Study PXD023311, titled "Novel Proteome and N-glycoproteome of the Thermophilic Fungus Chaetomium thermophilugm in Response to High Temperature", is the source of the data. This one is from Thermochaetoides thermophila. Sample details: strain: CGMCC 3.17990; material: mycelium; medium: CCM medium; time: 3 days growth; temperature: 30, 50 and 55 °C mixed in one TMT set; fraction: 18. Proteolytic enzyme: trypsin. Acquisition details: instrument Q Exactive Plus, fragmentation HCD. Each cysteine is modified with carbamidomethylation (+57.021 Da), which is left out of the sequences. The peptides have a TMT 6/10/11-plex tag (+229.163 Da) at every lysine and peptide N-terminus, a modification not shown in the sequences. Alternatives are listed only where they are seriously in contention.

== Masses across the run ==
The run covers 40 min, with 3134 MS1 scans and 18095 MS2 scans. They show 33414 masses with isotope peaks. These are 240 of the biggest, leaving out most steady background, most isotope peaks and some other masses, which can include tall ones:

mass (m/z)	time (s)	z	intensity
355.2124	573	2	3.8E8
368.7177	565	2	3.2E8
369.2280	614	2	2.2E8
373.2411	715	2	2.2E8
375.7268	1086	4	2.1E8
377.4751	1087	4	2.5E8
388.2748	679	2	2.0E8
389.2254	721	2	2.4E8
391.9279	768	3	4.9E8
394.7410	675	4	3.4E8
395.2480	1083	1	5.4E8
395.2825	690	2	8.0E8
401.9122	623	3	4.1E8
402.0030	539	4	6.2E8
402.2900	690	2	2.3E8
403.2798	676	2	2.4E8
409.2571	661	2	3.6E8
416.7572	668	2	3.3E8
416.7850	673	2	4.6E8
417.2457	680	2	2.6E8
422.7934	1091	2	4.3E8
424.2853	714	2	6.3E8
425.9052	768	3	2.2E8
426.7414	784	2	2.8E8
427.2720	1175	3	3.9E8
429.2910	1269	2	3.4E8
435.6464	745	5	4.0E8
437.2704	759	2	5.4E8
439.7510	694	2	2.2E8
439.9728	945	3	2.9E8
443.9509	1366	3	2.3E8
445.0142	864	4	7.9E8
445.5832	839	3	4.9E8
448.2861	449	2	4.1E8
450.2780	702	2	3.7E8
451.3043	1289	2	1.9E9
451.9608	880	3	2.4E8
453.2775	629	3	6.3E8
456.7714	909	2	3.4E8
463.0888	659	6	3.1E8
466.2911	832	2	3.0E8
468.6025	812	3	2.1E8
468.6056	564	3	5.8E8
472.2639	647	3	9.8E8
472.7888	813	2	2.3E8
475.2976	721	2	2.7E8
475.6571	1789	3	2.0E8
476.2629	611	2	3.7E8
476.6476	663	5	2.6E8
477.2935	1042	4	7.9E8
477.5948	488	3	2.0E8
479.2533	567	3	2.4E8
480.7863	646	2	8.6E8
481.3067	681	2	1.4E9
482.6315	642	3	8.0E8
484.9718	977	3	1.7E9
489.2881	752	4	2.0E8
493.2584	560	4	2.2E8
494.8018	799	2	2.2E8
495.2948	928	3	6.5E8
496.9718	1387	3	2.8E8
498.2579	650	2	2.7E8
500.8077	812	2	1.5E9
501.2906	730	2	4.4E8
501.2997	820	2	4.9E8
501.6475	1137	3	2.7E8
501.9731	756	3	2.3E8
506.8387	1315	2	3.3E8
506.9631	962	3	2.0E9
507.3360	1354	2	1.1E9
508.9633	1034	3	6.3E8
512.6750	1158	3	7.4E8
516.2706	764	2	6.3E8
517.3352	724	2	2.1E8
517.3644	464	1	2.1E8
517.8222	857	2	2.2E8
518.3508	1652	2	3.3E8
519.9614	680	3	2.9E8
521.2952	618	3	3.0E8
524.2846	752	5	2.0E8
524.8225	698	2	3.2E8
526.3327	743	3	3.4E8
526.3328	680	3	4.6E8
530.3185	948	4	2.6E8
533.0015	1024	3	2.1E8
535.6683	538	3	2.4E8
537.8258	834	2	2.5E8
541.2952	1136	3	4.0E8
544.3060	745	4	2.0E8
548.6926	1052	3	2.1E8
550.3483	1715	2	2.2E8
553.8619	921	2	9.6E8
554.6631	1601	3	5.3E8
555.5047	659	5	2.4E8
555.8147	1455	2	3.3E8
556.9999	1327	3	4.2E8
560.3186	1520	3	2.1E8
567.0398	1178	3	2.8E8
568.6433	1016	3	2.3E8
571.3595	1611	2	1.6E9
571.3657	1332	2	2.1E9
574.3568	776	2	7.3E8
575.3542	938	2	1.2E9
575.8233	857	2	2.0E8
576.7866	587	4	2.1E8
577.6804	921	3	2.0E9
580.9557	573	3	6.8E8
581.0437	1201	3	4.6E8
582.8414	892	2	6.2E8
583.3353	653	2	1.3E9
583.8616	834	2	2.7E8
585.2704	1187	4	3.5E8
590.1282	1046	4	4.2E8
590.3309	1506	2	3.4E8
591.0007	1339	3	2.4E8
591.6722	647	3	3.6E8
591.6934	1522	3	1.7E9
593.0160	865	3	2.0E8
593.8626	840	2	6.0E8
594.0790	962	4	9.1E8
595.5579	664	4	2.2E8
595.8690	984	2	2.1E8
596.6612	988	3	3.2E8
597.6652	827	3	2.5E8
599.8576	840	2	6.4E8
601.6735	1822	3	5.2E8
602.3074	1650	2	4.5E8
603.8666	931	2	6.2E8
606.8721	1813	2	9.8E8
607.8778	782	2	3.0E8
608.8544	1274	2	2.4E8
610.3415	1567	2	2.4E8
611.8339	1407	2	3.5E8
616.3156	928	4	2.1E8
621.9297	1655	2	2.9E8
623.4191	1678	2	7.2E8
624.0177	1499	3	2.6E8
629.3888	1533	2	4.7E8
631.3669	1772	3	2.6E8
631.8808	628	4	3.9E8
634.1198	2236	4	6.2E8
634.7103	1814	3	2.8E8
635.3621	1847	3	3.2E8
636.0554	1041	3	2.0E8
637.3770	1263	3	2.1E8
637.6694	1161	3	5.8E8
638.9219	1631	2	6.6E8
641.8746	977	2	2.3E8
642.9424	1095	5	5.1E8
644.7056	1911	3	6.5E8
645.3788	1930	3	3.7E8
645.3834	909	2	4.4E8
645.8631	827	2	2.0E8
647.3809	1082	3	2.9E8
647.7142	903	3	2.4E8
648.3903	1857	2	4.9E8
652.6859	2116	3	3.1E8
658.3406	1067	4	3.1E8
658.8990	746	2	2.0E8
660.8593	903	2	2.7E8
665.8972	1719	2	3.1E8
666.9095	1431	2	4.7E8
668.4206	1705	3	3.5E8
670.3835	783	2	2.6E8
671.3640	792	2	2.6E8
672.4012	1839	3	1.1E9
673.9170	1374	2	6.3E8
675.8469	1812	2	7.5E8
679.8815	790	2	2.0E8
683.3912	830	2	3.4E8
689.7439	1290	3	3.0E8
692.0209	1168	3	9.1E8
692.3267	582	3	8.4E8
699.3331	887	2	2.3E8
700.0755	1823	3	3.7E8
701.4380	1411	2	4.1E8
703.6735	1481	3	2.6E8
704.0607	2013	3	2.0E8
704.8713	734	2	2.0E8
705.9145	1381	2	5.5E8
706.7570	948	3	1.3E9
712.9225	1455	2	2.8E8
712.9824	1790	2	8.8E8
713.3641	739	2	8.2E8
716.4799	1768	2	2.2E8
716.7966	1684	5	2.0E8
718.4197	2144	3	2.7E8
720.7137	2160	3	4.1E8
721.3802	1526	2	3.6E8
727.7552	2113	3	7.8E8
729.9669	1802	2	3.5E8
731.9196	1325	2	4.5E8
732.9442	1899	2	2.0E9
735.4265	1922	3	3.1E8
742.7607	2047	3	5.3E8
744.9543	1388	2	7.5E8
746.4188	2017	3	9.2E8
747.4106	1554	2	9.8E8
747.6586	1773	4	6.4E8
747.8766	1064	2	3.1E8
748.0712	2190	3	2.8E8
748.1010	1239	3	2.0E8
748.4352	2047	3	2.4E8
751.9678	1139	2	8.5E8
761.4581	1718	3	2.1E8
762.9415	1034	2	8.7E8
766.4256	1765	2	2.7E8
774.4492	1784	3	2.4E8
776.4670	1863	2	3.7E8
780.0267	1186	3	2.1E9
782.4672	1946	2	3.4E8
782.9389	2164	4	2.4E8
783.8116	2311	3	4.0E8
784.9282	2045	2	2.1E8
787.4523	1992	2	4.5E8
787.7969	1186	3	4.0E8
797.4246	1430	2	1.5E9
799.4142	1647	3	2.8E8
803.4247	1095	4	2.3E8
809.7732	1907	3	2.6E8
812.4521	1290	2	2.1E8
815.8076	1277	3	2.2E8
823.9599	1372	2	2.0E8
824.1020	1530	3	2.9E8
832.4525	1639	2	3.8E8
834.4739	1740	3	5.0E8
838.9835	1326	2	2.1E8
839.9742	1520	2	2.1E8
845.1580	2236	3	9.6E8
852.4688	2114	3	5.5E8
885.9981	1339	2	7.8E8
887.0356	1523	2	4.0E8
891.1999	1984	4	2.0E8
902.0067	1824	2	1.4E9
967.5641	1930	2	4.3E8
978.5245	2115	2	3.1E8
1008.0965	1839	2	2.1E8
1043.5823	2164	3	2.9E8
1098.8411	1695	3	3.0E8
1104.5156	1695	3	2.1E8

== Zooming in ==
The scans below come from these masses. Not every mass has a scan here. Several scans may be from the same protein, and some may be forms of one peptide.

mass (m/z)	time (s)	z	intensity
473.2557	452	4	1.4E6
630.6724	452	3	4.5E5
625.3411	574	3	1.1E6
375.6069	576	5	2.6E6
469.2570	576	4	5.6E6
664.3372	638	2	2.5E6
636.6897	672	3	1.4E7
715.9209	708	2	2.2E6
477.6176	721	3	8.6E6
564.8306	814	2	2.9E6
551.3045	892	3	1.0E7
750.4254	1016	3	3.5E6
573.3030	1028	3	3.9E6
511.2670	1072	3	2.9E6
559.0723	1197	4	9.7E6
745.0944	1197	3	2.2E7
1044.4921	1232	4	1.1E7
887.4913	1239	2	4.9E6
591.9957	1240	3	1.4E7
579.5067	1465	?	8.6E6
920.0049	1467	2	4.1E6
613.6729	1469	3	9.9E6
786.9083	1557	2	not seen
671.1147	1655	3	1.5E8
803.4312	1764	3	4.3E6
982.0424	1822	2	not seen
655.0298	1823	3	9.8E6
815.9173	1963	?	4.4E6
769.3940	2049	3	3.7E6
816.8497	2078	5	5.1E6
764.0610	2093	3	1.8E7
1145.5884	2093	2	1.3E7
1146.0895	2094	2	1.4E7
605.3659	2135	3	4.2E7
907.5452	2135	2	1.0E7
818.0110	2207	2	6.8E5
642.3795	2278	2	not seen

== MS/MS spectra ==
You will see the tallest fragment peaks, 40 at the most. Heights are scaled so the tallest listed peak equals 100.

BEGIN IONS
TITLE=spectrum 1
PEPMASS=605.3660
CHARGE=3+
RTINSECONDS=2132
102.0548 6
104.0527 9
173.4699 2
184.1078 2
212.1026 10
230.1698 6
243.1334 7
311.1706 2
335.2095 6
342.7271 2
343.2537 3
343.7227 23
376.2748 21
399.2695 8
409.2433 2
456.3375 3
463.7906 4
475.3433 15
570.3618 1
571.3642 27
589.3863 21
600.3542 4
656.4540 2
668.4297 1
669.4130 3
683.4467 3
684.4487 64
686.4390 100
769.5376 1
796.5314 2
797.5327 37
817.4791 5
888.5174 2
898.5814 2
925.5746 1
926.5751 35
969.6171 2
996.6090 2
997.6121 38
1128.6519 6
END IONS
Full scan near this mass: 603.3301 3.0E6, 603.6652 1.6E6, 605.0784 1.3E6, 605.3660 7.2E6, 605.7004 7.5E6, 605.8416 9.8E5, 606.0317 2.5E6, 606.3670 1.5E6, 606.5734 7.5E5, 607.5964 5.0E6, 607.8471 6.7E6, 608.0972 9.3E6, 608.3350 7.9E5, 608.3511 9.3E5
Fragment matches: 376.2748 y1, 475.3433 y2, 589.3863 y3, 686.4390 y4, 343.7227 y4(2+), 817.4791 y5, 409.2433 y5(2+), 888.5174 y6, 343.2537 b1, 456.3375 b2, 571.3642 b3, 684.4487 b4, 797.5327 b5, 926.5751 b6, 997.6121 b7, 1128.6519 b8, 668.4297 y4-18, 669.4130 y4-17, 335.2095 y4-17(2+), 656.4540 a4, 769.5376 a5, 898.5814 a6, 969.6171 a7, 184.1078 int PN-28, 212.1026 int PN, 243.1334 int LE, 311.1706 int PNV, 102.0548 E immonium, 104.0527 M immonium, 230.1698 cleaved tag
Peptide matches:
#1 LLDILEAMPNVK (0.99)
From: Kynurenine 3-monooxygenase (BNA4, G0S2M8, Chaetomium thermophilum)

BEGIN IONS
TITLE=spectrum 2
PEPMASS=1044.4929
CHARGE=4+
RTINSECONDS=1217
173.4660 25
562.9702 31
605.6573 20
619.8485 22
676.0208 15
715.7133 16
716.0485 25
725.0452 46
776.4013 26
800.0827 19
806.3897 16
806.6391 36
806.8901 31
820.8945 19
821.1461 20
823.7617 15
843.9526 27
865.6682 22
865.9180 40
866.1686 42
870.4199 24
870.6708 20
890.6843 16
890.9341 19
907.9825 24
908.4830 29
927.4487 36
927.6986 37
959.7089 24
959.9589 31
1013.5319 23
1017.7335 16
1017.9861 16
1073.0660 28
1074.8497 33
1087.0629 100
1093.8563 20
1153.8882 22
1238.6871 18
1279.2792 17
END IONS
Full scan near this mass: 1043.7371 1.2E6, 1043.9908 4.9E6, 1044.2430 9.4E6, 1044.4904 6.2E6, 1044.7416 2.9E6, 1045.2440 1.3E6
Fragment matches: none made
Peptide matches: unassigned

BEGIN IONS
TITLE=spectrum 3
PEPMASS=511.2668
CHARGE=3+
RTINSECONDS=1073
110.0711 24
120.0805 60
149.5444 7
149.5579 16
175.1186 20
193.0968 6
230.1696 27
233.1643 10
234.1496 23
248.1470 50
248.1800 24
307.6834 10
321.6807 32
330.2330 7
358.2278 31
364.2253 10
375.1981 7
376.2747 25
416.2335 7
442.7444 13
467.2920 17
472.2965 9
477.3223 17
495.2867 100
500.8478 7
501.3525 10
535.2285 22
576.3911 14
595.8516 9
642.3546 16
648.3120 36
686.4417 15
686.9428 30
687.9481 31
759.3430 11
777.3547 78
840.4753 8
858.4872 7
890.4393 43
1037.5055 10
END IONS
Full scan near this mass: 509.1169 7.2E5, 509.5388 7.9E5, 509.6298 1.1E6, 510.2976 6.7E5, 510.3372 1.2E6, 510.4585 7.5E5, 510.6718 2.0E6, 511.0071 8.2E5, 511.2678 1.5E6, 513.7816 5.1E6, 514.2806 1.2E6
Fragment matches: 175.1186 y1, 375.1981 y3, 535.2285 y4, 648.3120 y5, 777.3547 y6, 890.4393 y7, 1037.5055 y8, 358.2278 b2, 495.2867 b3, 248.1470 b3(2+), 642.3546 b4, 321.6807 b4(2+), 442.7444 b6(2+), 759.3430 y6-18, 330.2330 a2, 467.2920 a3, 110.0711 H immonium, 120.0805 F immonium, 230.1696 cleaved tag
Peptide matches:
#1 GAHFIELCAQ[+0.9840]R (0.98)
From: methylcrotonoyl-CoA carboxylase (CTHT_0013320, G0S1E6, Chaetomium thermophilum)

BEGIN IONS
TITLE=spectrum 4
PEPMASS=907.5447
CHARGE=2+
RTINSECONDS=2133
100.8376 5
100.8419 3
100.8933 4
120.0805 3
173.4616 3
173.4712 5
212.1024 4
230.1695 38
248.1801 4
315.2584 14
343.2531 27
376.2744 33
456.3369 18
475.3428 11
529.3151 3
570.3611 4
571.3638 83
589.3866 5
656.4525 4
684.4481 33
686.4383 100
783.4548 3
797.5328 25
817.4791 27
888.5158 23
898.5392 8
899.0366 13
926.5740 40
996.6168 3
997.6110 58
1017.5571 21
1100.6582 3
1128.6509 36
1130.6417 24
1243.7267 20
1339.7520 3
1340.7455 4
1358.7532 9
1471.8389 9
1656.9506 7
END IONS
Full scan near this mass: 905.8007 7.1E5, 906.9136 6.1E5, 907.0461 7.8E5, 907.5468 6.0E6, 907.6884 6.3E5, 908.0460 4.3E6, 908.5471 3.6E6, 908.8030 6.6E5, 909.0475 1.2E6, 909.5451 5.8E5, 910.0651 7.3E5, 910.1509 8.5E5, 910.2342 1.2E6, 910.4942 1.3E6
Same neutral mass as scan 1, in a different charge state and at about the same time. Recurring here: scan 1's b7, b8, y1, y2, y3, y4, y5 and y6.
Fragment matches: 376.2744 y1, 475.3428 y2, 589.3866 y3, 686.4383 y4, 817.4791 y5, 888.5158 y6, 1017.5571 y7, 1130.6417 y8, 1243.7267 y9, 1358.7532 y10, 1471.8389 y11, 343.2531 b1, 456.3369 b2, 571.3638 b3, 684.4481 b4, 797.5328 b5, 926.5740 b6, 997.6110 b7, 1128.6509 b8, 1339.7520 b10, 1340.7455 y10-18, 315.2584 a1, 656.4525 a4, 1100.6582 a8, 898.5392 prec-18(2+), 899.0366 prec-17(2+), 212.1024 int PN, 230.1695 cleaved tag
Peptide matches:
#1 LLDILEAMPNVK (0.99)
From: Kynurenine 3-monooxygenase (BNA4, G0S2M8, Chaetomium thermophilum)

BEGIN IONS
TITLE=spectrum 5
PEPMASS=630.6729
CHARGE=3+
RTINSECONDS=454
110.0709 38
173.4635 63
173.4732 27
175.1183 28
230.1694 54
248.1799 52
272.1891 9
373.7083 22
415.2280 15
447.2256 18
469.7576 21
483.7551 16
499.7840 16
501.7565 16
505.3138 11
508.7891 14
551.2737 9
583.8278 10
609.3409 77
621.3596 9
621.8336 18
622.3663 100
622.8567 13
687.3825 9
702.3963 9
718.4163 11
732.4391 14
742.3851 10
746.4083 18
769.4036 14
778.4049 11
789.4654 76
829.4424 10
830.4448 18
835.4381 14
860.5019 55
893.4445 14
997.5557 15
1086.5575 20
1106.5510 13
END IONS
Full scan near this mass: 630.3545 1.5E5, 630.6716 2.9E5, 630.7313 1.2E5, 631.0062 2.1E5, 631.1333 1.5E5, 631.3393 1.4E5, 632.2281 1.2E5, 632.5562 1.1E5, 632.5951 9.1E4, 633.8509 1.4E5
Fragment matches: 505.3138 y2, 732.4391 y5, 789.4654 y6, 860.5019 y7, 997.5557 y8, 746.4083 b4, 373.7083 b4(2+), 893.4445 b5, 447.2256 b5(2+), 551.2737 b7(2+), 829.4424 b5-64, 718.4163 a4, 609.3409 prec-64(3+), 110.0709 H immonium, 230.1694 cleaved tag
Peptide matches:
#1 LHEHM[+15.9949]HAGGGLEK (0.99)
From: Dynamin-like GTPase MGM1, mitochondrial (MGM1, G0SGC7, Chaetomium thermophilum)

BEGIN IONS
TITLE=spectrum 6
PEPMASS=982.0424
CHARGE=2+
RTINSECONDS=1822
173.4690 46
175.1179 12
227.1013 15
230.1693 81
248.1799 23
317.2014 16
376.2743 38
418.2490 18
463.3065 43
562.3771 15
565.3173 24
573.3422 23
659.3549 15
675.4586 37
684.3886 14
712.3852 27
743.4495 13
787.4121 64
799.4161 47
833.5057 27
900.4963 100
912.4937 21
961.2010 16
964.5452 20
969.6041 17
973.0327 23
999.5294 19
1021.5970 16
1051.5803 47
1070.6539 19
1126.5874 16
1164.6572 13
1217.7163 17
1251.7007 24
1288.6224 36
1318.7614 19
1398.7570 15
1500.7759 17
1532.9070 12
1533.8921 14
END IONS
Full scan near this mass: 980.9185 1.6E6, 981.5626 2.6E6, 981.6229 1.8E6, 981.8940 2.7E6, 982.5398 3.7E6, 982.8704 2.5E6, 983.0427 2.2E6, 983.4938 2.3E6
Fragment matches: 376.2743 y1, 463.3065 y2, 562.3771 y3, 675.4586 y4, 964.5452 y7, 1051.5803 y8, 1164.6572 y9, 1251.7007 y10, 1398.7570 y11, 317.2014 b1, 418.2490 b2, 565.3173 b3, 712.3852 b4, 799.4161 b5, 912.4937 b6, 999.5294 b7, 1288.6224 b10, 1500.7759 b12, 684.3886 a4, 973.0327 prec-18(2+), 230.1693 cleaved tag
Peptide matches:
#1 STFFSISSSDLVSK (0.99)
From: vesicle-fusing ATPase (CTHT_0018520, G0S2U5, Chaetomium thermophilum)
Further peaks fit a co-eluting peptide: AQETQIPELGITLTFTGPSKPVR, 3+, precursor 981.23. Ions: 175.1179 y1, 659.3549 b4, 787.4121 b5, 900.4963 b6, 969.6041 y7, 1070.6539 y8, 1126.5874 b8, 1217.7163 y9, 1318.7614 y10

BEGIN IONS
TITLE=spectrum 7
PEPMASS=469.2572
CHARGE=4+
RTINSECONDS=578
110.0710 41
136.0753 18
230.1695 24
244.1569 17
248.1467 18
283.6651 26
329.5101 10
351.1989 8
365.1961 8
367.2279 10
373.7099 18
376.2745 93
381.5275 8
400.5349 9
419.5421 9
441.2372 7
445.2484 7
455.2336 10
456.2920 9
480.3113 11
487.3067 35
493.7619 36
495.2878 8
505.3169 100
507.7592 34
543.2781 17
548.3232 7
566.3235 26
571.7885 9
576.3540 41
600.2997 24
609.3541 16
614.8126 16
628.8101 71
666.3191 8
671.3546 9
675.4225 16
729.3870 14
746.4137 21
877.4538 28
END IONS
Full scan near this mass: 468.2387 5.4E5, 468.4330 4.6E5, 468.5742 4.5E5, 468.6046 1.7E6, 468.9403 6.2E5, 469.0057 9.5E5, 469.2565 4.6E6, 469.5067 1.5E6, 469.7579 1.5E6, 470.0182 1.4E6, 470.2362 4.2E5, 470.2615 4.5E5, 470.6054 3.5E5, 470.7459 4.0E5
Against scan 5, this peptide measures about 16.00 Da lighter. Shared peaks include that scan's b4, b4(2+) and y2. Shifted by that mass, divided by the ion's charge: that scan's b5 to 877.4538, b7(2+) to 543.2781.
Fragment matches: 376.2745 y1, 505.3169 y2, 675.4225 y4, 480.3113 b2, 609.3541 b3, 746.4137 b4, 373.7099 b4(2+), 877.4538 b5, 507.7592 b6(2+), 543.2781 b7(2+), 571.7885 b8(2+), 381.5275 b8(3+), 600.2997 b9(2+), 400.5349 b9(3+), 628.8101 b10(2+), 419.5421 b10(3+), 487.3067 y2-18, 244.1569 y2-18(2+), 110.0710 H immonium, 230.1695 cleaved tag
Peptide matches:
#1 LHEHMHAGGGLEK (0.98)
From: Dynamin-like GTPase MGM1, mitochondrial (MGM1, G0SGC7, Chaetomium thermophilum)

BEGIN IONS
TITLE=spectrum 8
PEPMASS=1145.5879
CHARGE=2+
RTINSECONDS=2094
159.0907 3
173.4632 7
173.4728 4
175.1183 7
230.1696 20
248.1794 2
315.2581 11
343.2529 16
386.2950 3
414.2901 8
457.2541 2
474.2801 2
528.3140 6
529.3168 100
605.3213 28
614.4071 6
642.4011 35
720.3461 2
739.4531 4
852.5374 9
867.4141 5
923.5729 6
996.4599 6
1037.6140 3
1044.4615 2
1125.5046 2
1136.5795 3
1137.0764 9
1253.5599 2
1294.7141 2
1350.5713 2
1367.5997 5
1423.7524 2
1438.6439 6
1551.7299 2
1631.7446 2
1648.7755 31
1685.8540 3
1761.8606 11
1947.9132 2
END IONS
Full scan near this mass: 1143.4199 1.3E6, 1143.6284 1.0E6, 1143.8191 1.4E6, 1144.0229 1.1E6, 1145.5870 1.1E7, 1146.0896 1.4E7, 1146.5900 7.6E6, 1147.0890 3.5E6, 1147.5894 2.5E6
Fragment matches: 175.1183 y1, 474.2801 y3, 605.3213 y4, 720.3461 y5, 867.4141 y6, 996.4599 y7, 1125.5046 y8, 1253.5599 y9, 1367.5997 y10, 1438.6439 y11, 1551.7299 y12, 1648.7755 y13, 1761.8606 y14, 1947.9132 y16, 343.2529 b1, 414.2901 b2, 529.3168 b3, 642.4011 b4, 739.4531 b5, 852.5374 b6, 923.5729 b7, 1037.6140 b8, 1294.7141 b10, 1423.7524 b11, 1685.8540 b13, 457.2541 y3-17, 1350.5713 y10-17, 1631.7446 y13-17, 315.2581 a1, 386.2950 a2, 614.4071 a4, 1136.5795 prec-18(2+), 1137.0764 prec-17(2+), 159.0907 W immonium, 230.1696 cleaved tag
Peptide matches:
#1 IADIPLANQEEFDMWLR (0.99)
From: Acyltransferase-like protein (CTHT_0068560, G0SH37, Chaetomium thermophilum)

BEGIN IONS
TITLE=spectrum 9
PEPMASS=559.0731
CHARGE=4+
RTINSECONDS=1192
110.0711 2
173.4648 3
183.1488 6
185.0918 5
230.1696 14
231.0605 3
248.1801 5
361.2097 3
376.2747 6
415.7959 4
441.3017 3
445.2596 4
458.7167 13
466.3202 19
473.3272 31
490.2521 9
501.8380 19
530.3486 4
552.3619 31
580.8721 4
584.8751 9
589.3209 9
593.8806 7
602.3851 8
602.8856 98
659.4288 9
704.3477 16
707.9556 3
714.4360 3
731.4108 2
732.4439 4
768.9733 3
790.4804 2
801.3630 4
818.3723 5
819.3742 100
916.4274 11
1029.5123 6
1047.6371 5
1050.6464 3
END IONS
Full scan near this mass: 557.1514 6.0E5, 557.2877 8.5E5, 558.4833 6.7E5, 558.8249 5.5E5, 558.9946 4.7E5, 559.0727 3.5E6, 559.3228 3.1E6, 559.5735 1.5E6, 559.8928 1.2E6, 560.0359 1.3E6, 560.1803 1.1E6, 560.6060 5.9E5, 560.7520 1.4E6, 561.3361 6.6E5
Fragment matches: 376.2747 y1, 473.3272 y2, 415.7959 y3(2+), 466.3202 y4(2+), 501.8380 y5(2+), 552.3619 y6(2+), 602.8856 y7(2+), 659.4288 y8(2+), 707.9556 y9(2+), 361.2097 b1, 490.2521 b2, 589.3209 b3, 704.3477 b4, 819.3742 b5, 916.4274 b6, 1029.5123 b7, 593.8806 y7-18(2+), 801.3630 b5-18, 231.0605 int DD, 530.3486 int ATK, 230.1696 cleaved tag
Peptide matches:
#1 MEVDDPITTATKPK (0.99)
From: Ubiquitin-like domain-containing protein (CTHT_0006060, G0RYB1, Chaetomium thermophilum)

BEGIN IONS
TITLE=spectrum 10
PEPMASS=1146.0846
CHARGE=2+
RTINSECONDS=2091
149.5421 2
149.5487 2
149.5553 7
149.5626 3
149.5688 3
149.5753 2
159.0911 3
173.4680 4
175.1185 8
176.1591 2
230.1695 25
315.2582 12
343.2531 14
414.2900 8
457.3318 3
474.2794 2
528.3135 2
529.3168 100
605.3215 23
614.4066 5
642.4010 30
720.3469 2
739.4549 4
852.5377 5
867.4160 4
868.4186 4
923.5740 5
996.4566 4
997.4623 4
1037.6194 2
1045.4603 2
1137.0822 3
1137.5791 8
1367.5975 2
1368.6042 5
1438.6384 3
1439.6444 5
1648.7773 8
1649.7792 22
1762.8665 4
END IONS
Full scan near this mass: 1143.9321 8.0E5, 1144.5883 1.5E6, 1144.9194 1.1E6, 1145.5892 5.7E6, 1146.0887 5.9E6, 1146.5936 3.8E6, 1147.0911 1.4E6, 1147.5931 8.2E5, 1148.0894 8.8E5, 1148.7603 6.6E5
Fragment matches: 175.1185 y1, 474.2794 y3, 605.3215 y4, 720.3469 y5, 867.4160 y6, 996.4566 y7, 1367.5975 y10, 1438.6384 y11, 1648.7773 y13, 343.2531 b1, 414.2900 b2, 529.3168 b3, 642.4010 b4, 739.4549 b5, 852.5377 b6, 923.5740 b7, 1037.6194 b8, 315.2582 a1, 614.4066 a4, 1137.0822 prec-17(2+), 159.0911 W immonium, 230.1695 cleaved tag, 868.4186 y6 isotope, 997.4623 y7 isotope, 1137.5791 prec-17(2+) isotope, 1368.6042 y10 isotope, 1439.6444 y11 isotope, 1649.7792 y13 isotope
Peptide matches:
#1 IADIPLANQEEFDMWLR with an M+1 precursor (0.85)
From: Acyltransferase-like protein (CTHT_0068560, G0SH37, Chaetomium thermophilum)

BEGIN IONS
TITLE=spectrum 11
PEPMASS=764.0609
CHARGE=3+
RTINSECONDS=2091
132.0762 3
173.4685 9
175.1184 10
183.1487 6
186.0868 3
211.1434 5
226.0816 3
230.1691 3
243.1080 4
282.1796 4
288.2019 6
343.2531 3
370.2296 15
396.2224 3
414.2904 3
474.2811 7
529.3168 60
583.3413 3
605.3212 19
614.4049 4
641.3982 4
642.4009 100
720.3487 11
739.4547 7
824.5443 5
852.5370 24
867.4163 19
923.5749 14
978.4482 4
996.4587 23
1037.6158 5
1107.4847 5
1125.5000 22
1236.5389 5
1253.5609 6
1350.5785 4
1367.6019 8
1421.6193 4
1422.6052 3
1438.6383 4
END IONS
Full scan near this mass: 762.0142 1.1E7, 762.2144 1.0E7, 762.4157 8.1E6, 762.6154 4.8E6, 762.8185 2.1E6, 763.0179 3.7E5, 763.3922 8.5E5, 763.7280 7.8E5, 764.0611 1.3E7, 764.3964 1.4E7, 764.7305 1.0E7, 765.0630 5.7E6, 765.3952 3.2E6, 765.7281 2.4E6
The same neutral mass as scan 8, in a different charge state and at about the same time. Shared peaks include scan 8's y4, y5, y6, y7, y8, y9, y10 and y11.
Fragment matches: 175.1184 y1, 288.2019 y2, 474.2811 y3, 605.3212 y4, 720.3487 y5, 867.4163 y6, 996.4587 y7, 1125.5000 y8, 1253.5609 y9, 1367.6019 y10, 1438.6383 y11, 343.2531 b1, 414.2904 b2, 529.3168 b3, 642.4009 b4, 739.4547 b5, 852.5370 b6, 923.5749 b7, 1037.6158 b8, 978.4482 y7-18, 1107.4847 y8-18, 1236.5389 y9-17, 1350.5785 y10-17, 1421.6193 y11-17, 614.4049 a4, 824.5443 a6, 183.1487 int IP-28, 186.0868 int AN, 211.1434 int IP, 243.1080 int NQ, 282.1796 int PLA, 396.2224 int PLAN, 230.1691 cleaved tag
Peptide matches:
#1 IADIPLANQEEFDMWLR (0.99)
From: Acyltransferase-like protein (CTHT_0068560, G0SH37, Chaetomium thermophilum)

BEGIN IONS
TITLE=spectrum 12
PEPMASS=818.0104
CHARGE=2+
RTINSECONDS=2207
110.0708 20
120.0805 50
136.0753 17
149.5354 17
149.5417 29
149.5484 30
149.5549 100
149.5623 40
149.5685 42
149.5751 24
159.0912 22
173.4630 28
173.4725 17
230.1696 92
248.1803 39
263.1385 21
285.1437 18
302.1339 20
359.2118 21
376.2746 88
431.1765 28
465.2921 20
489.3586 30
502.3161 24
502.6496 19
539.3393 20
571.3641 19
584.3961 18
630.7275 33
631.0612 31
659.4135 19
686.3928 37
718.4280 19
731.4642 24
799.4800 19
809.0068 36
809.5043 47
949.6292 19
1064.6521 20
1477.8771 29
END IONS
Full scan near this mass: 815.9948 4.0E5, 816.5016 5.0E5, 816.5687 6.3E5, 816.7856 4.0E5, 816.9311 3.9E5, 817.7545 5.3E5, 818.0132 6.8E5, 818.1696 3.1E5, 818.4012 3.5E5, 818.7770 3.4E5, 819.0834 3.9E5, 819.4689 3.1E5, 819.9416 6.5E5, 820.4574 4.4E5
Fragment matches: 376.2746 y1, 489.3586 y2, 949.6292 y6, 1064.6521 y7, 359.2118 b1, 571.3641 b3, 686.3928 b4, 799.4800 b5, 809.0068 prec-18(2+), 120.0805 F immonium, 230.1696 cleaved tag, 809.5043 prec-18(2+) isotope
Peptide matches:
#1 ELVDLFSILK (0.99)
From: Zn(2)-C6 fungal-type domain-containing protein (CTHT_0072060, G0SFT5, Chaetomium thermophilum)

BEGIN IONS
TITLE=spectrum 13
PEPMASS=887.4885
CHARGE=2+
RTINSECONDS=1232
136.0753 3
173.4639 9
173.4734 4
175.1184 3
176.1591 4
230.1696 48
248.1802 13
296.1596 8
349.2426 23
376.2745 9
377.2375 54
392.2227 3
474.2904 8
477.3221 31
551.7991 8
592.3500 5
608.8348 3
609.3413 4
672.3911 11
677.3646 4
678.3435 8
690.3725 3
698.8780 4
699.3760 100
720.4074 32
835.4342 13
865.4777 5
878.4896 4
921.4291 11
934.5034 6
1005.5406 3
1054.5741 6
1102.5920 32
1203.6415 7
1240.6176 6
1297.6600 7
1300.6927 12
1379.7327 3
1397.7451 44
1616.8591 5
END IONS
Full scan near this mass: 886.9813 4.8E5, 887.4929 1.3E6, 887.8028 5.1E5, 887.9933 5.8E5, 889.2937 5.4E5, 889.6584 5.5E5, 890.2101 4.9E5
Fragment matches: 376.2745 y1, 477.3221 y2, 592.3500 y3, 720.4074 y5, 835.4342 y6, 934.5034 y7, 1005.5406 y8, 1102.5920 y9, 551.7991 y9(2+), 1203.6415 y10, 1300.6927 y11, 1397.7451 y12, 699.3760 y12(2+), 377.2375 b1, 474.2904 b2, 672.3911 b4, 1054.5741 b8, 1297.6600 b11, 1379.7327 y12-18, 690.3725 y12-18(2+), 349.2426 a1, 878.4896 prec-18(2+), 296.1596 int PPT, 230.1696 cleaved tag
Peptide matches:
#1 FPPTPAVDGADTK (0.99)
From: Acyltransferase-like protein (CTHT_0068560, G0SH37, Chaetomium thermophilum)

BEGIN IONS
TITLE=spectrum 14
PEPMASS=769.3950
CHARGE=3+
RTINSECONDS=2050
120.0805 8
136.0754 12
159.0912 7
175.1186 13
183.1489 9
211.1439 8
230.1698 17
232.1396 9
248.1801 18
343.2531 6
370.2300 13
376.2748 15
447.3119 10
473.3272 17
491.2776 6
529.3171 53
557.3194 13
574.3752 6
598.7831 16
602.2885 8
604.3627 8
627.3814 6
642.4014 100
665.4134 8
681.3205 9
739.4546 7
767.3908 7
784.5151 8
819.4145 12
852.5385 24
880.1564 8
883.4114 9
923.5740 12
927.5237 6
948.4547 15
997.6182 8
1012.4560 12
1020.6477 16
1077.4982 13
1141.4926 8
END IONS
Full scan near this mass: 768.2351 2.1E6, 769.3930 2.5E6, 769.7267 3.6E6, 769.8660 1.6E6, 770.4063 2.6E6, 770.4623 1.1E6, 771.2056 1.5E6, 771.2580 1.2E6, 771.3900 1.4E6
Compared with scan 8, this peptide measures about 16.00 Da heavier. Shared peaks include scan 8's b1, b3, b4, b5, b6, b7 and y1. Moved by the same mass: that scan's y6 to 883.4114, y7 to 1012.4560, y8 to 1141.4926.
Fragment matches: 175.1186 y1, 883.4114 y6, 1012.4560 y7, 1141.4926 y8, 343.2531 b1, 529.3171 b3, 642.4014 b4, 739.4546 b5, 852.5385 b6, 923.5740 b7, 557.3194 y4-64, 819.4145 y6-64, 948.4547 y7-64, 1077.4982 y8-64, 183.1489 int IP-28, 211.1439 int IP, 120.0805 F immonium, 159.0912 W immonium, 230.1698 cleaved tag
Peptide matches:
#1 IADIPLANQEEFDM[+15.9949]WLR (0.99)
From: Acyltransferase-like protein (CTHT_0068560, G0SH37, Chaetomium thermophilum)

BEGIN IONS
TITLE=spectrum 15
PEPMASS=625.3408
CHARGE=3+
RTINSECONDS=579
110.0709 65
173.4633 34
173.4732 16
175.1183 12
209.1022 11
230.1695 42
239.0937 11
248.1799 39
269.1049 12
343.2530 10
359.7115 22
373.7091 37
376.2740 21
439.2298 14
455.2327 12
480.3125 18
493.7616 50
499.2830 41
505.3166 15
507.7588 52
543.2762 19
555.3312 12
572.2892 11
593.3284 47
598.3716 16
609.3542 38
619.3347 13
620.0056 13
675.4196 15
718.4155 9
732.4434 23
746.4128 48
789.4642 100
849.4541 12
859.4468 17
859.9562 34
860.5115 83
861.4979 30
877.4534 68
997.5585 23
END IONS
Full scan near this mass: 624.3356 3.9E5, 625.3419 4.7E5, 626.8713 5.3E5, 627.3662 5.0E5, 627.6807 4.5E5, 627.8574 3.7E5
Same neutral mass as scan 7, in a different charge state and at about the same time. Shared peaks include scan 7's b4, b4(2+), b5, b6(2+), b7(2+), y1, y2 and y4.
Fragment matches: 376.2740 y1, 505.3166 y2, 675.4196 y4, 732.4434 y5, 789.4642 y6, 997.5585 y8, 499.2830 y8(2+), 343.2530 b1, 480.3125 b2, 609.3542 b3, 746.4128 b4, 373.7091 b4(2+), 877.4534 b5, 439.2298 b5(2+), 507.7588 b6(2+), 543.2762 b7(2+), 859.4468 b5-18, 718.4155 a4, 849.4541 a5, 619.3347 prec-18(3+), 209.1022 int HA, 269.1049 int HM, 110.0709 H immonium, 230.1695 cleaved tag
Peptide matches:
#1 LHEHMHAGGGLEK (0.99)
From: Dynamin-like GTPase MGM1, mitochondrial (MGM1, G0SGC7, Chaetomium thermophilum)

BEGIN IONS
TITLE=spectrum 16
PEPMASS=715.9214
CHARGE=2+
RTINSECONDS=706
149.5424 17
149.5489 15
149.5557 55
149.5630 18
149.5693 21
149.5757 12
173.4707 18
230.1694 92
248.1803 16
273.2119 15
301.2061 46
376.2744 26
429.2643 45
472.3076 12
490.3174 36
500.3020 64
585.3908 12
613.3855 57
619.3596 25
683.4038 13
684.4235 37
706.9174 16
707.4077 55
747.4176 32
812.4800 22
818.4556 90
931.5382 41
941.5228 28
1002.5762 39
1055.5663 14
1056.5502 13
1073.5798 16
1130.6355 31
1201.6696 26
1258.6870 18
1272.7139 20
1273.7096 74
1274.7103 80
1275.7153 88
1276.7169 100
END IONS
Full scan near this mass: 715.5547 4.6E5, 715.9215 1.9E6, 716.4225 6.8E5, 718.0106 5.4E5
Fragment matches: 376.2744 y1, 490.3174 y2, 619.3596 y3, 747.4176 y4, 818.4556 y5, 931.5382 y6, 1002.5762 y7, 1130.6355 y8, 301.2061 b1, 429.2643 b2, 500.3020 b3, 613.3855 b4, 684.4235 b5, 812.4800 b6, 941.5228 b7, 1055.5663 b8, 273.2119 a1, 472.3076 a3, 585.3908 a4, 706.9174 prec-18(2+), 707.4077 prec-17(2+), 230.1694 cleaved tag
Peptide matches:
#1 AQAIAQENK (0.99)
From: methylcrotonoyl-CoA carboxylase (CTHT_0013320, G0S1E6, Chaetomium thermophilum)

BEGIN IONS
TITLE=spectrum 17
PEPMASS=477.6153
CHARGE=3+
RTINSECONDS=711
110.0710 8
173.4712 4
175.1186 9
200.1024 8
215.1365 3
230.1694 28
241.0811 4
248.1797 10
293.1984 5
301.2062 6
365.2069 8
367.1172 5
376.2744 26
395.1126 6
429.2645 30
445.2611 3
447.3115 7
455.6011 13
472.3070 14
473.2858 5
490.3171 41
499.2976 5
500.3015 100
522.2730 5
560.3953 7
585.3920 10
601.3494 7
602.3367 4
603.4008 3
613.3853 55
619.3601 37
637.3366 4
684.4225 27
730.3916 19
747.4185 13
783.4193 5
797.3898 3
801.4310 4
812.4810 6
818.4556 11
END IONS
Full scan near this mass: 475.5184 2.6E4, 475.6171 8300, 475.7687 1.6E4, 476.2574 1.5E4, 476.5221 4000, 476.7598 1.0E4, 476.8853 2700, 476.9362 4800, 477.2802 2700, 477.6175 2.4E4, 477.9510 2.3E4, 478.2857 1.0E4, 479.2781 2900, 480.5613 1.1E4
Same neutral mass as scan 16, in a different charge state and at about the same time. Recurring here: that scan's b4, b5, b6, y1, y2, y3, y4 and y5.
Fragment matches: 376.2744 y1, 490.3171 y2, 619.3601 y3, 747.4185 y4, 818.4556 y5, 301.2062 b1, 429.2645 b2, 500.3015 b3, 613.3853 b4, 684.4225 b5, 812.4810 b6, 473.2858 y2-17, 601.3494 y3-18, 602.3367 y3-17, 730.3916 y4-17, 365.2069 y4-18(2+), 801.4310 y5-17, 472.3070 a3, 585.3920 a4, 200.1024 int QA, 230.1694 cleaved tag
Peptide matches:
#1 AQAIAQENK (0.99)
From: methylcrotonoyl-CoA carboxylase (CTHT_0013320, G0S1E6, Chaetomium thermophilum)

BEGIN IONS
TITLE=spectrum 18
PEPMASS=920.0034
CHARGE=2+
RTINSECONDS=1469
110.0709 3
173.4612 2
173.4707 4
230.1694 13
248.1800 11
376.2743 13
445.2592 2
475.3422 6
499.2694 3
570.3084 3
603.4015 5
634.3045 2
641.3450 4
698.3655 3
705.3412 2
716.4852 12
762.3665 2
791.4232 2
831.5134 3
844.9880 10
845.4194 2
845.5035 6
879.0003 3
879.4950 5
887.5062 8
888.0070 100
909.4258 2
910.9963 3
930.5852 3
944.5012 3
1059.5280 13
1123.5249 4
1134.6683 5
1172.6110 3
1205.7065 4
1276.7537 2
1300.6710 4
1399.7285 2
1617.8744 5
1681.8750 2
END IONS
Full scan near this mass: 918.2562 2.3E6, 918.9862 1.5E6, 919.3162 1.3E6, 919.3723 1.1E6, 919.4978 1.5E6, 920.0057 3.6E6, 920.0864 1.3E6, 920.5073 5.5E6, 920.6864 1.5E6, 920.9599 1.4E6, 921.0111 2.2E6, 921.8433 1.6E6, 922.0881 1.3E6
Fragment matches: 376.2743 y1, 475.3422 y2, 603.4015 y3, 716.4852 y4, 831.5134 y5, 930.5852 y6, 1134.6683 y8, 1205.7065 y9, 1276.7537 y10, 634.3045 b4, 705.3412 b5, 762.3665 b6, 909.4258 b7, 1123.5249 b9, 499.2694 b3-64, 570.3084 b4-64, 641.3450 b5-64, 698.3655 b6-64, 944.5012 b8-64, 1059.5280 b9-64, 1172.6110 b10-64, 1300.6710 b11-64, 888.0070 prec-64(2+), 910.9963 prec-18(2+), 230.1694 cleaved tag
Peptide matches:
#1 GM[+15.9949]EAAGFVDIQVK (0.99)
From: Methyltransferase-like protein (CTHT_0072220, G0SFV0, Chaetomium thermophilum)

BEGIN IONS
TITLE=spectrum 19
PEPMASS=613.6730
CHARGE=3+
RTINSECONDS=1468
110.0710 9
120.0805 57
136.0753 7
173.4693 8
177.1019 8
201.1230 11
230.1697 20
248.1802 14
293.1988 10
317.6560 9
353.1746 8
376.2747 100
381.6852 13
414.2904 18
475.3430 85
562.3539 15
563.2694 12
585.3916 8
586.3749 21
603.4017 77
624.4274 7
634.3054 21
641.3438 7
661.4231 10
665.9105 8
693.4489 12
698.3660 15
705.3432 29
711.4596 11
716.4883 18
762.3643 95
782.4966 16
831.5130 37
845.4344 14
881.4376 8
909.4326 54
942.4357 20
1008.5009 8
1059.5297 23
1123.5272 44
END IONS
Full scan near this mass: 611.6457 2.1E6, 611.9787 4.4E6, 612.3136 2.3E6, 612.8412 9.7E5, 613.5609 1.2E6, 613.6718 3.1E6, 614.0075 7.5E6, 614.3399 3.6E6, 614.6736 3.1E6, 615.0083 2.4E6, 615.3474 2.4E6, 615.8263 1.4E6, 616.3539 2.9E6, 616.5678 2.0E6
The same neutral mass as scan 18, in a different charge state and at about the same time. Shared peaks include scan 18's b6, b7, b9, y1, y2, y3, y4 and y5.
Fragment matches: 376.2747 y1, 475.3430 y2, 603.4017 y3, 716.4883 y4, 831.5130 y5, 563.2694 b3, 634.3054 b4, 705.3432 b5, 762.3643 b6, 909.4326 b7, 1008.5009 b8, 1123.5272 b9, 585.3916 y3-18, 586.3749 y3-17, 641.3438 b5-64, 698.3660 b6-64, 845.4344 b7-64, 1059.5297 b9-64, 881.4376 a7, 120.0805 F immonium, 230.1697 cleaved tag
Peptide matches:
#1 GM[+15.9949]EAAGFVDIQVK (0.99)
From: Methyltransferase-like protein (CTHT_0072220, G0SFV0, Chaetomium thermophilum)

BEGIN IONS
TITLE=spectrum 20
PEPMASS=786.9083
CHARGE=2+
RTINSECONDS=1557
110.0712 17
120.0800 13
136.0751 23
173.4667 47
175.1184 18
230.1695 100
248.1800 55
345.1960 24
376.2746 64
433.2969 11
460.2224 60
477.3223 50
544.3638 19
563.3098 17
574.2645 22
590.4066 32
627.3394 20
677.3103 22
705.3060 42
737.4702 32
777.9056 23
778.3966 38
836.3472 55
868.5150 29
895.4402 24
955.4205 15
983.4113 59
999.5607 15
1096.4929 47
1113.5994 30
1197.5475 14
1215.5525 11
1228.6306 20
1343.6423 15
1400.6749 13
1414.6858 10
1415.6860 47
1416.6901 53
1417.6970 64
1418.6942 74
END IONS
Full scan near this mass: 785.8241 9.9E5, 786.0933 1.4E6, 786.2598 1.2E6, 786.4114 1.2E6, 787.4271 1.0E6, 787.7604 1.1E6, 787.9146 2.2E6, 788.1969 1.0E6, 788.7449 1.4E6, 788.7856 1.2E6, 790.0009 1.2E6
Fragment matches: 376.2746 y1, 477.3223 y2, 590.4066 y3, 737.4702 y4, 868.5150 y5, 999.5607 y6, 1113.5994 y7, 1228.6306 y8, 345.1960 b1, 460.2224 b2, 574.2645 b3, 705.3060 b4, 836.3472 b5, 983.4113 b6, 1096.4929 b7, 1197.5475 b8, 677.3103 a4, 955.4205 a6, 777.9056 prec-18(2+), 778.3966 prec-17(2+), 120.0800 F immonium, 230.1695 cleaved tag
Peptide matches:
#1 DDNMMFITK (0.99)
From: Dynamin-like GTPase MGM1, mitochondrial (MGM1, G0SGC7, Chaetomium thermophilum)

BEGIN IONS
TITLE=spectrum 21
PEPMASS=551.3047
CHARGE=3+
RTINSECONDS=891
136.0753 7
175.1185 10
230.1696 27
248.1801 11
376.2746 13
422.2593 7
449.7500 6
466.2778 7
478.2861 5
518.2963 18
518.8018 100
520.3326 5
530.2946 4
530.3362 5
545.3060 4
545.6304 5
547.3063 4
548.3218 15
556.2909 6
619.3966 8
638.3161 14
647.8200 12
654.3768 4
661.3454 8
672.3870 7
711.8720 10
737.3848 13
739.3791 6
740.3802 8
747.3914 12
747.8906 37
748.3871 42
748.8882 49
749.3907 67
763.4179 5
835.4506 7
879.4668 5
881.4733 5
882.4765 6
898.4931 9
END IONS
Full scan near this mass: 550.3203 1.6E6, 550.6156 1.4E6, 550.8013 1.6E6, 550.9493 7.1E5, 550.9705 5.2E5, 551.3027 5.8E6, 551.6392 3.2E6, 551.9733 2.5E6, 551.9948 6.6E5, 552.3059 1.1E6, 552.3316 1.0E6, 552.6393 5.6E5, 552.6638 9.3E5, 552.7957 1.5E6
Fragment matches: 376.2746 y1, 548.3218 y3, 661.3454 y9(2+), 478.2861 b2, 638.3161 b3, 737.3848 b4, 898.4931 y6-17, 449.7500 y6-17(2+), 545.3060 prec-18(3+), 545.6304 prec-17(3+), 230.1696 cleaved tag
Peptide matches:
#1 TFCVPNRGDK (0.99)
From: Nuclear localization protein (CTHT_0060030, G0SEX4, Chaetomium thermophilum)

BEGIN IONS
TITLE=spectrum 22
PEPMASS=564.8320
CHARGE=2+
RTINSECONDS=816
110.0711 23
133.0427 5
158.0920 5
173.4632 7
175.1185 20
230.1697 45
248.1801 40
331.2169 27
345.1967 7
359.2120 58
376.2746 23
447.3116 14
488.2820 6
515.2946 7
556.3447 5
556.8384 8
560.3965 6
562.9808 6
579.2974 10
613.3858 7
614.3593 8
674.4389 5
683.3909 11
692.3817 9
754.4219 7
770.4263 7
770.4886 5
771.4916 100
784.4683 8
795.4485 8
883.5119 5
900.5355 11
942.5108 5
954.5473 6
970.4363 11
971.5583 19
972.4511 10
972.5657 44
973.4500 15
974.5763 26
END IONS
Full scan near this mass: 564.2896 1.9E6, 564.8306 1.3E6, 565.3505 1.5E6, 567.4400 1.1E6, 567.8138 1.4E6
Fragment matches: 175.1185 y1, 614.3593 y6, 784.4683 y8, 345.1967 b1, 515.2946 b3, 770.4263 b6, 883.5119 b7, 954.5473 b8, 158.0920 y1-17, 230.1697 cleaved tag
Peptide matches:
#1 DVAPTGLAR (0.90)
From: LIM zinc-binding domain-containing protein (CTHT_0059460, G0SER7, Chaetomium thermophilum)

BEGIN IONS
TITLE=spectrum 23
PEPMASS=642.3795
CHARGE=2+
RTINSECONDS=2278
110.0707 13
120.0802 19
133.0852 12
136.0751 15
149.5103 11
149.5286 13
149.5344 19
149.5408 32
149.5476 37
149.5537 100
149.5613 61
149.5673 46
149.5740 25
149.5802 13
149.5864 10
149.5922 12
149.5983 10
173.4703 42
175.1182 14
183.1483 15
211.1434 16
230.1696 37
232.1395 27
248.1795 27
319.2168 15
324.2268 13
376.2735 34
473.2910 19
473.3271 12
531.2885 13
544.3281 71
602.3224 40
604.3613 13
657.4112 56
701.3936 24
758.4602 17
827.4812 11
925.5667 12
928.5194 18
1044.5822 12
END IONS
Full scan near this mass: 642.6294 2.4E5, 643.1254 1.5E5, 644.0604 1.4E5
Fragment matches: none made
Peptide matches: none found

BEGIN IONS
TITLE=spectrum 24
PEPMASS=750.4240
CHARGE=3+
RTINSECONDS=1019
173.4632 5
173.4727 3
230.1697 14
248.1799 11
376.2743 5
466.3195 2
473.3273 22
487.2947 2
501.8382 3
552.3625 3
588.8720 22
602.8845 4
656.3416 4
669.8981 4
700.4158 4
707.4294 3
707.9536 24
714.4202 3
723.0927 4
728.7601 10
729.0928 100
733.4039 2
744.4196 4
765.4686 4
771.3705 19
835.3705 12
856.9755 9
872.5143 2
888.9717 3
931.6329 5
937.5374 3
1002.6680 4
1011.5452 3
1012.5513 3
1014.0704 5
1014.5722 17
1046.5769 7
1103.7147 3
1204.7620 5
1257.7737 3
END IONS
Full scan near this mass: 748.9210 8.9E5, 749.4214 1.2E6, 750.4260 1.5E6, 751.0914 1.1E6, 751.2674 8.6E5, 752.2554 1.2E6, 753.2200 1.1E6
Compared with scan 9, this peptide measures about 15.99 Da heavier. The peaks in common include that scan's y1, y2, y4(2+), y5(2+), y6(2+), y7(2+) and y9(2+). Moved by the same mass: that scan's b5 to 835.3705.
Fragment matches: 376.2743 y1, 473.3273 y2, 931.6329 y4, 466.3195 y4(2+), 1002.6680 y5, 501.8382 y5(2+), 1103.7147 y6, 552.3625 y6(2+), 1204.7620 y7, 602.8845 y7(2+), 707.9536 y9(2+), 765.4686 y10(2+), 872.5143 y12(2+), 835.3705 b5, 888.9717 b12(2+), 656.3416 b4-64, 771.3705 b5-64, 729.0928 prec-64(3+), 744.4196 prec-18(3+), 230.1697 cleaved tag
Peptide matches:
#1 M[+15.9949]EVDDPITTATKPK (0.99)
From: Ubiquitin-like domain-containing protein (CTHT_0006060, G0RYB1, Chaetomium thermophilum)

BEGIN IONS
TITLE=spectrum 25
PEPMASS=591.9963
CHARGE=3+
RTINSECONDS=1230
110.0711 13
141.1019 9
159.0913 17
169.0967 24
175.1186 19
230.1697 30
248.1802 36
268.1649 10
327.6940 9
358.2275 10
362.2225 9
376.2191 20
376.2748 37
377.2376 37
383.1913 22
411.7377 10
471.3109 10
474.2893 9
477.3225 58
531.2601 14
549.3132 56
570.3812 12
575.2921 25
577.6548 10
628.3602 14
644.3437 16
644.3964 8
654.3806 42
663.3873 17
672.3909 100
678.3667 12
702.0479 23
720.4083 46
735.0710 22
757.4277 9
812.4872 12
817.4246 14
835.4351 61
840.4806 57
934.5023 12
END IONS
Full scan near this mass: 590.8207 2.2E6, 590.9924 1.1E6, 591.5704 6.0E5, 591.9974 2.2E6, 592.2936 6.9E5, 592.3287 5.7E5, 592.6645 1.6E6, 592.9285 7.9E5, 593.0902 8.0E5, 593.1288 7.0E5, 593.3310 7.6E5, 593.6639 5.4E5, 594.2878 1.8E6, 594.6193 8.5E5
Same neutral mass as scan 13, at another charge and at about the same time. Shared peaks include scan 13's b1, b2, b4, y1, y2, y5, y6 and y7.
Fragment matches: 376.2748 y1, 477.3225 y2, 663.3873 y4, 720.4083 y5, 835.4351 y6, 934.5023 y7, 377.2376 b1, 474.2893 b2, 672.3909 b4, 840.4806 b6, 817.4246 y6-18, 654.3806 b4-18, 644.3964 a4, 812.4872 a6, 141.1019 int PA-28, 169.0967 int PA, 268.1649 int PAV, 383.1913 int PAVD, 230.1697 cleaved tag
Peptide matches:
#1 FPPTPAVDGADTK (0.99)
From: Acyltransferase-like protein (CTHT_0068560, G0SH37, Chaetomium thermophilum)

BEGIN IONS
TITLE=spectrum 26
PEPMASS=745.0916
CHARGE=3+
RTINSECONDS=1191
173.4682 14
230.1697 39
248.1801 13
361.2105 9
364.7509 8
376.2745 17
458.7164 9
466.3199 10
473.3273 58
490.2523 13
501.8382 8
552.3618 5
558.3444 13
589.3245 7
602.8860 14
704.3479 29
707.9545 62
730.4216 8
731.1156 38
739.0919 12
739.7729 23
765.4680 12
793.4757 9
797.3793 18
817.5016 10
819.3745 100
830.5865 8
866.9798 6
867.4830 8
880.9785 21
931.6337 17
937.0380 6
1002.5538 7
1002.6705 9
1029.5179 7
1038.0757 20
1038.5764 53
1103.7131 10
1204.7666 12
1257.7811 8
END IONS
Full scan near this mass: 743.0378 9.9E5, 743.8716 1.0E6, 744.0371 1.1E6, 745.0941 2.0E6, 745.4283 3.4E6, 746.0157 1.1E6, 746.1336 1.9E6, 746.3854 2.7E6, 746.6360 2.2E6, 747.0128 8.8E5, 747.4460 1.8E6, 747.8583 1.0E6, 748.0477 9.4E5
Same neutral mass as scan 9, at another charge and at about the same time. The peaks in common include scan 9's b7, y1, y2, y4(2+), y5(2+), y6(2+), y7(2+) and y9(2+).
Fragment matches: 376.2745 y1, 473.3273 y2, 830.5865 y3, 931.6337 y4, 466.3199 y4(2+), 1002.6705 y5, 501.8382 y5(2+), 1103.7131 y6, 552.3618 y6(2+), 1204.7666 y7, 602.8860 y7(2+), 707.9545 y9(2+), 765.4680 y10(2+), 937.0380 y13(2+), 361.2105 b1, 490.2523 b2, 589.3245 b3, 704.3479 b4, 819.3745 b5, 1029.5179 b7, 880.9785 b12(2+), 739.0919 prec-18(3+), 230.1697 cleaved tag
Peptide matches:
#1 MEVDDPITTATKPK (0.99)
From: Ubiquitin-like domain-containing protein (CTHT_0006060, G0RYB1, Chaetomium thermophilum)

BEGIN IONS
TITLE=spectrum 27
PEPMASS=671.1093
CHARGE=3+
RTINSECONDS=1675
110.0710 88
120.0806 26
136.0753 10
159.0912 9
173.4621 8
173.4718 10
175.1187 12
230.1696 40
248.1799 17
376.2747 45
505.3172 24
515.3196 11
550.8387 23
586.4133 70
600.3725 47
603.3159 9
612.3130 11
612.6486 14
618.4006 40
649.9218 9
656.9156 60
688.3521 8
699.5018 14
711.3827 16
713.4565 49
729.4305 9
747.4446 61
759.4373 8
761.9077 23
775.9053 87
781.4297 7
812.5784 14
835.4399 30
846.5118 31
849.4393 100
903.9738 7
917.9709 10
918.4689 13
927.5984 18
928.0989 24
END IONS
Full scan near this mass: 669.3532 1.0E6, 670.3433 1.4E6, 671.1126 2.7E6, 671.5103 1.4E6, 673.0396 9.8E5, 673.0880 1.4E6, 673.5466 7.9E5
Fragment matches: 376.2747 y1, 586.4133 y3, 699.5018 y4, 812.5784 y5, 515.3196 b5(2+), 550.8387 b6(2+), 600.3725 b7(2+), 656.9156 b8(2+), 713.4565 b9(2+), 230.1696 cleaved tag
Peptide matches:
#1 EALKEAVLLPIK (0.99)
From: vesicle-fusing ATPase (CTHT_0018520, G0S2U5, Chaetomium thermophilum)

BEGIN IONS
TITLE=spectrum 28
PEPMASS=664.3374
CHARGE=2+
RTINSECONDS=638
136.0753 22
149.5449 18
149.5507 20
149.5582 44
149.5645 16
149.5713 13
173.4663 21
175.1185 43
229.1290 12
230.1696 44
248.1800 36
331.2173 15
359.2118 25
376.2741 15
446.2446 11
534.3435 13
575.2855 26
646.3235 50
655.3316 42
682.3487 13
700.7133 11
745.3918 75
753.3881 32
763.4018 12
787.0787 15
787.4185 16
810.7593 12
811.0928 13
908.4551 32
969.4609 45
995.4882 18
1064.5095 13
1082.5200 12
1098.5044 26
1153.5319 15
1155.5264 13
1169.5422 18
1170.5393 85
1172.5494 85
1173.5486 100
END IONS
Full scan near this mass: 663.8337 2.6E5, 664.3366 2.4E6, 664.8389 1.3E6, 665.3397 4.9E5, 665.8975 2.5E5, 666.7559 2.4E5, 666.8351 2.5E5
Fragment matches: 175.1185 y1, 682.3487 y6, 753.3881 y7, 969.4609 y9, 359.2118 b1, 446.2446 b2, 575.2855 b3, 646.3235 b4, 745.3918 b5, 908.4551 b6, 995.4882 b7, 1082.5200 b8, 229.1290 y2-17, 1064.5095 b8-18, 331.2173 a1, 655.3316 prec-18(2+), 136.0753 Y immonium, 230.1696 cleaved tag
Peptide matches:
#1 ESEAVYSSAR (0.99)
From: methylcrotonoyl-CoA carboxylase (CTHT_0013320, G0S1E6, Chaetomium thermophilum)

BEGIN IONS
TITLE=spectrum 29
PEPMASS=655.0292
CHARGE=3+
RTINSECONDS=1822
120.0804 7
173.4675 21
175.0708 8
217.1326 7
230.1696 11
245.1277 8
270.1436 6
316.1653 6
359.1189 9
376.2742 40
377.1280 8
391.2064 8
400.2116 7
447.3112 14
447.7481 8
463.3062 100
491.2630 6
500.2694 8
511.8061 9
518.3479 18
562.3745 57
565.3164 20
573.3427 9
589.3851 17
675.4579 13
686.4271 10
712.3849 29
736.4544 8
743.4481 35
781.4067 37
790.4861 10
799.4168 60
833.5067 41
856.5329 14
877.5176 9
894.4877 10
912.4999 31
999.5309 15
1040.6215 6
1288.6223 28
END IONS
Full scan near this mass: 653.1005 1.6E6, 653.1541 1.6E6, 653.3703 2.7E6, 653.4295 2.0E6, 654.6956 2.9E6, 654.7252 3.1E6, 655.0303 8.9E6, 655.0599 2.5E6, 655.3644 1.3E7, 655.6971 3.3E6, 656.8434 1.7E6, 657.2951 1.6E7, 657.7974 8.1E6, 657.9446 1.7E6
Same neutral mass as scan 6, at another charge and at about the same time. The peaks in common include scan 6's b5, b6, b7, b10, y1, y2, y3 and y4.
Fragment matches: 376.2742 y1, 463.3062 y2, 562.3745 y3, 675.4579 y4, 790.4861 y5, 877.5176 y6, 565.3164 b3, 712.3849 b4, 799.4168 b5, 912.4999 b6, 999.5309 b7, 1288.6223 b10, 781.4067 b5-18, 894.4877 b6-18, 175.0708 int SS, 377.1280 int SSSD, 120.0804 F immonium, 230.1696 cleaved tag
Peptide matches:
#1 STFFSISSSDLVSK (0.99)
From: vesicle-fusing ATPase (CTHT_0018520, G0S2U5, Chaetomium thermophilum)

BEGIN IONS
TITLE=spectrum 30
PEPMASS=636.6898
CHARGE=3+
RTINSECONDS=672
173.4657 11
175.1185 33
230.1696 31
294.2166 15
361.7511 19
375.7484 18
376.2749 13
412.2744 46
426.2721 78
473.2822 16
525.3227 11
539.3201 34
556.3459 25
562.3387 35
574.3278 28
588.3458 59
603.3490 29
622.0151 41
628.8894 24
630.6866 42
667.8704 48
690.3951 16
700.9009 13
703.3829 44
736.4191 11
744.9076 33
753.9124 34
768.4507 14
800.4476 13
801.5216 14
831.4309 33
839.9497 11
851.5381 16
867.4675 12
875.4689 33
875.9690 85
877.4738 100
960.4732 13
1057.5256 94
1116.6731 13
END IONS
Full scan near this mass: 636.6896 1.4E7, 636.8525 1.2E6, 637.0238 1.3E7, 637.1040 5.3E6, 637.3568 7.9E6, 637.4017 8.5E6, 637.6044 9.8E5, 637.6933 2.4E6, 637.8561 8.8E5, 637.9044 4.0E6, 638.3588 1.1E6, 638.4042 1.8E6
Fragment matches: 175.1185 y1, 574.3278 y5, 831.4309 y7, 960.4732 y8, 1057.5256 y9, 294.2166 b1(2+), 375.7484 b2(2+), 851.5381 b3, 426.2721 b3(2+), 539.3201 b5(2+), 603.3490 b6(2+), 667.8704 b7(2+), 753.9124 b9(2+), 867.4675 b11(2+), 744.9076 b9-18(2+), 630.6866 prec-18(3+), 230.1696 cleaved tag
Peptide matches:
#1 KYTPEQEATVQR (0.99)
From: J domain-containing protein (CTHT_0001630, G0RZ42, Chaetomium thermophilum)

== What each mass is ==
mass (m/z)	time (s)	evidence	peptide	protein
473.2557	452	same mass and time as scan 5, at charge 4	LHEHM[+15.9949]HAGGGLEK	MGM1
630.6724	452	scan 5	LHEHM[+15.9949]HAGGGLEK	MGM1
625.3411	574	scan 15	LHEHMHAGGGLEK	MGM1
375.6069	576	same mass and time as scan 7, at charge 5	LHEHMHAGGGLEK	MGM1
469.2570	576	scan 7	LHEHMHAGGGLEK	MGM1
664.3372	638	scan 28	ESEAVYSSAR	methylcrotonoyl-CoA carboxylase (G0S1E6)
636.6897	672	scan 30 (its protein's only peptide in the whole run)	KYTPEQEATVQR	J domain-containing protein (G0RZ42) (rests on one peptide)
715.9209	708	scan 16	AQAIAQENK	methylcrotonoyl-CoA carboxylase (G0S1E6)
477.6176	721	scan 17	AQAIAQENK	methylcrotonoyl-CoA carboxylase (G0S1E6)
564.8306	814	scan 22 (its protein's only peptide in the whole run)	DVAPTGLAR	LIM zinc-binding domain-containing protein (G0SER7) (rests on one peptide)
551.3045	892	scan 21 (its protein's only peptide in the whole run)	TFCVPNRGDK	Nuclear localization protein (G0SEX4) (rests on one peptide)
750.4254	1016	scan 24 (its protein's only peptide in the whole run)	M[+15.9949]EVDDPITTATKPK	Ubiquitin-like domain-containing protein (G0RYB1) (rests on one peptide)
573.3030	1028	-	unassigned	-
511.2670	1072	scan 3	GAHFIELCAQ[+0.9840]R	methylcrotonoyl-CoA carboxylase (G0S1E6)
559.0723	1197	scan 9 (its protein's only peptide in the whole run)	MEVDDPITTATKPK	Ubiquitin-like domain-containing protein (G0RYB1) (rests on one peptide)
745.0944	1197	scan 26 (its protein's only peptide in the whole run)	MEVDDPITTATKPK	Ubiquitin-like domain-containing protein (G0RYB1) (rests on one peptide)
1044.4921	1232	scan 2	unassigned	-
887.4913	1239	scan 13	FPPTPAVDGADTK	Acyltransferase-like protein (G0SH37)
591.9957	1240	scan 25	FPPTPAVDGADTK	Acyltransferase-like protein (G0SH37)
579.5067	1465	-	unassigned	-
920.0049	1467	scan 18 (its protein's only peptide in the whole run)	GM[+15.9949]EAAGFVDIQVK	Methyltransferase-like protein (G0SFV0) (rests on one peptide)
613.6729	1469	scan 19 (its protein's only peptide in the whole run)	GM[+15.9949]EAAGFVDIQVK	Methyltransferase-like protein (G0SFV0) (rests on one peptide)
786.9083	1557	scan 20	DDNMMFITK	MGM1
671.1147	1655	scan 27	EALKEAVLLPIK	vesicle-fusing ATPase (G0S2U5)
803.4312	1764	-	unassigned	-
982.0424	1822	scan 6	STFFSISSSDLVSK	vesicle-fusing ATPase (G0S2U5)
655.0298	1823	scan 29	STFFSISSSDLVSK	vesicle-fusing ATPase (G0S2U5)
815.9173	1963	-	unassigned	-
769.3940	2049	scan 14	IADIPLANQEEFDM[+15.9949]WLR	Acyltransferase-like protein (G0SH37)
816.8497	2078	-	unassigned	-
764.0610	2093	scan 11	IADIPLANQEEFDMWLR	Acyltransferase-like protein (G0SH37)
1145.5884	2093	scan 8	IADIPLANQEEFDMWLR	Acyltransferase-like protein (G0SH37)
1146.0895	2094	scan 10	IADIPLANQEEFDMWLR with an M+1 precursor	Acyltransferase-like protein (G0SH37)
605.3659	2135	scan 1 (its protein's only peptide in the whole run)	LLDILEAMPNVK	BNA4 (rests on one peptide)
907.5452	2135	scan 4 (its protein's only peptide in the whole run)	LLDILEAMPNVK	BNA4 (rests on one peptide)
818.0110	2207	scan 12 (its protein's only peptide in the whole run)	ELVDLFSILK	Zn(2)-C6 fungal-type domain-containing protein (G0SFT5) (rests on one peptide)
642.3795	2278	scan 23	unassigned	-

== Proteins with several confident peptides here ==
- Scans 3, 16, 17 and 28: 3 peptides of methylcrotonoyl-CoA carboxylase (CTHT_0013320, G0S1E6, Chaetomium thermophilum). These scans cover residues 215-223, 444-454 and 562-571 of its 613 residues.
- Scans 5, 7, 15 and 20: 2 peptides of Dynamin-like GTPase MGM1, mitochondrial (MGM1, G0SGC7, Chaetomium thermophilum). These scans cover residues 224-232 and 861-873 of its 939 residues.
- Scans 6, 27 and 29: 2 peptides of vesicle-fusing ATPase (CTHT_0018520, G0S2U5, Chaetomium thermophilum). These scans cover residues 145-156 and 194-207 of its 437 residues.
- Scans 8, 10, 11, 13, 14 and 25: 2 peptides of Acyltransferase-like protein (CTHT_0068560, G0SH37, Chaetomium thermophilum). These scans cover residues 324-340 and 359-371 of its 416 residues.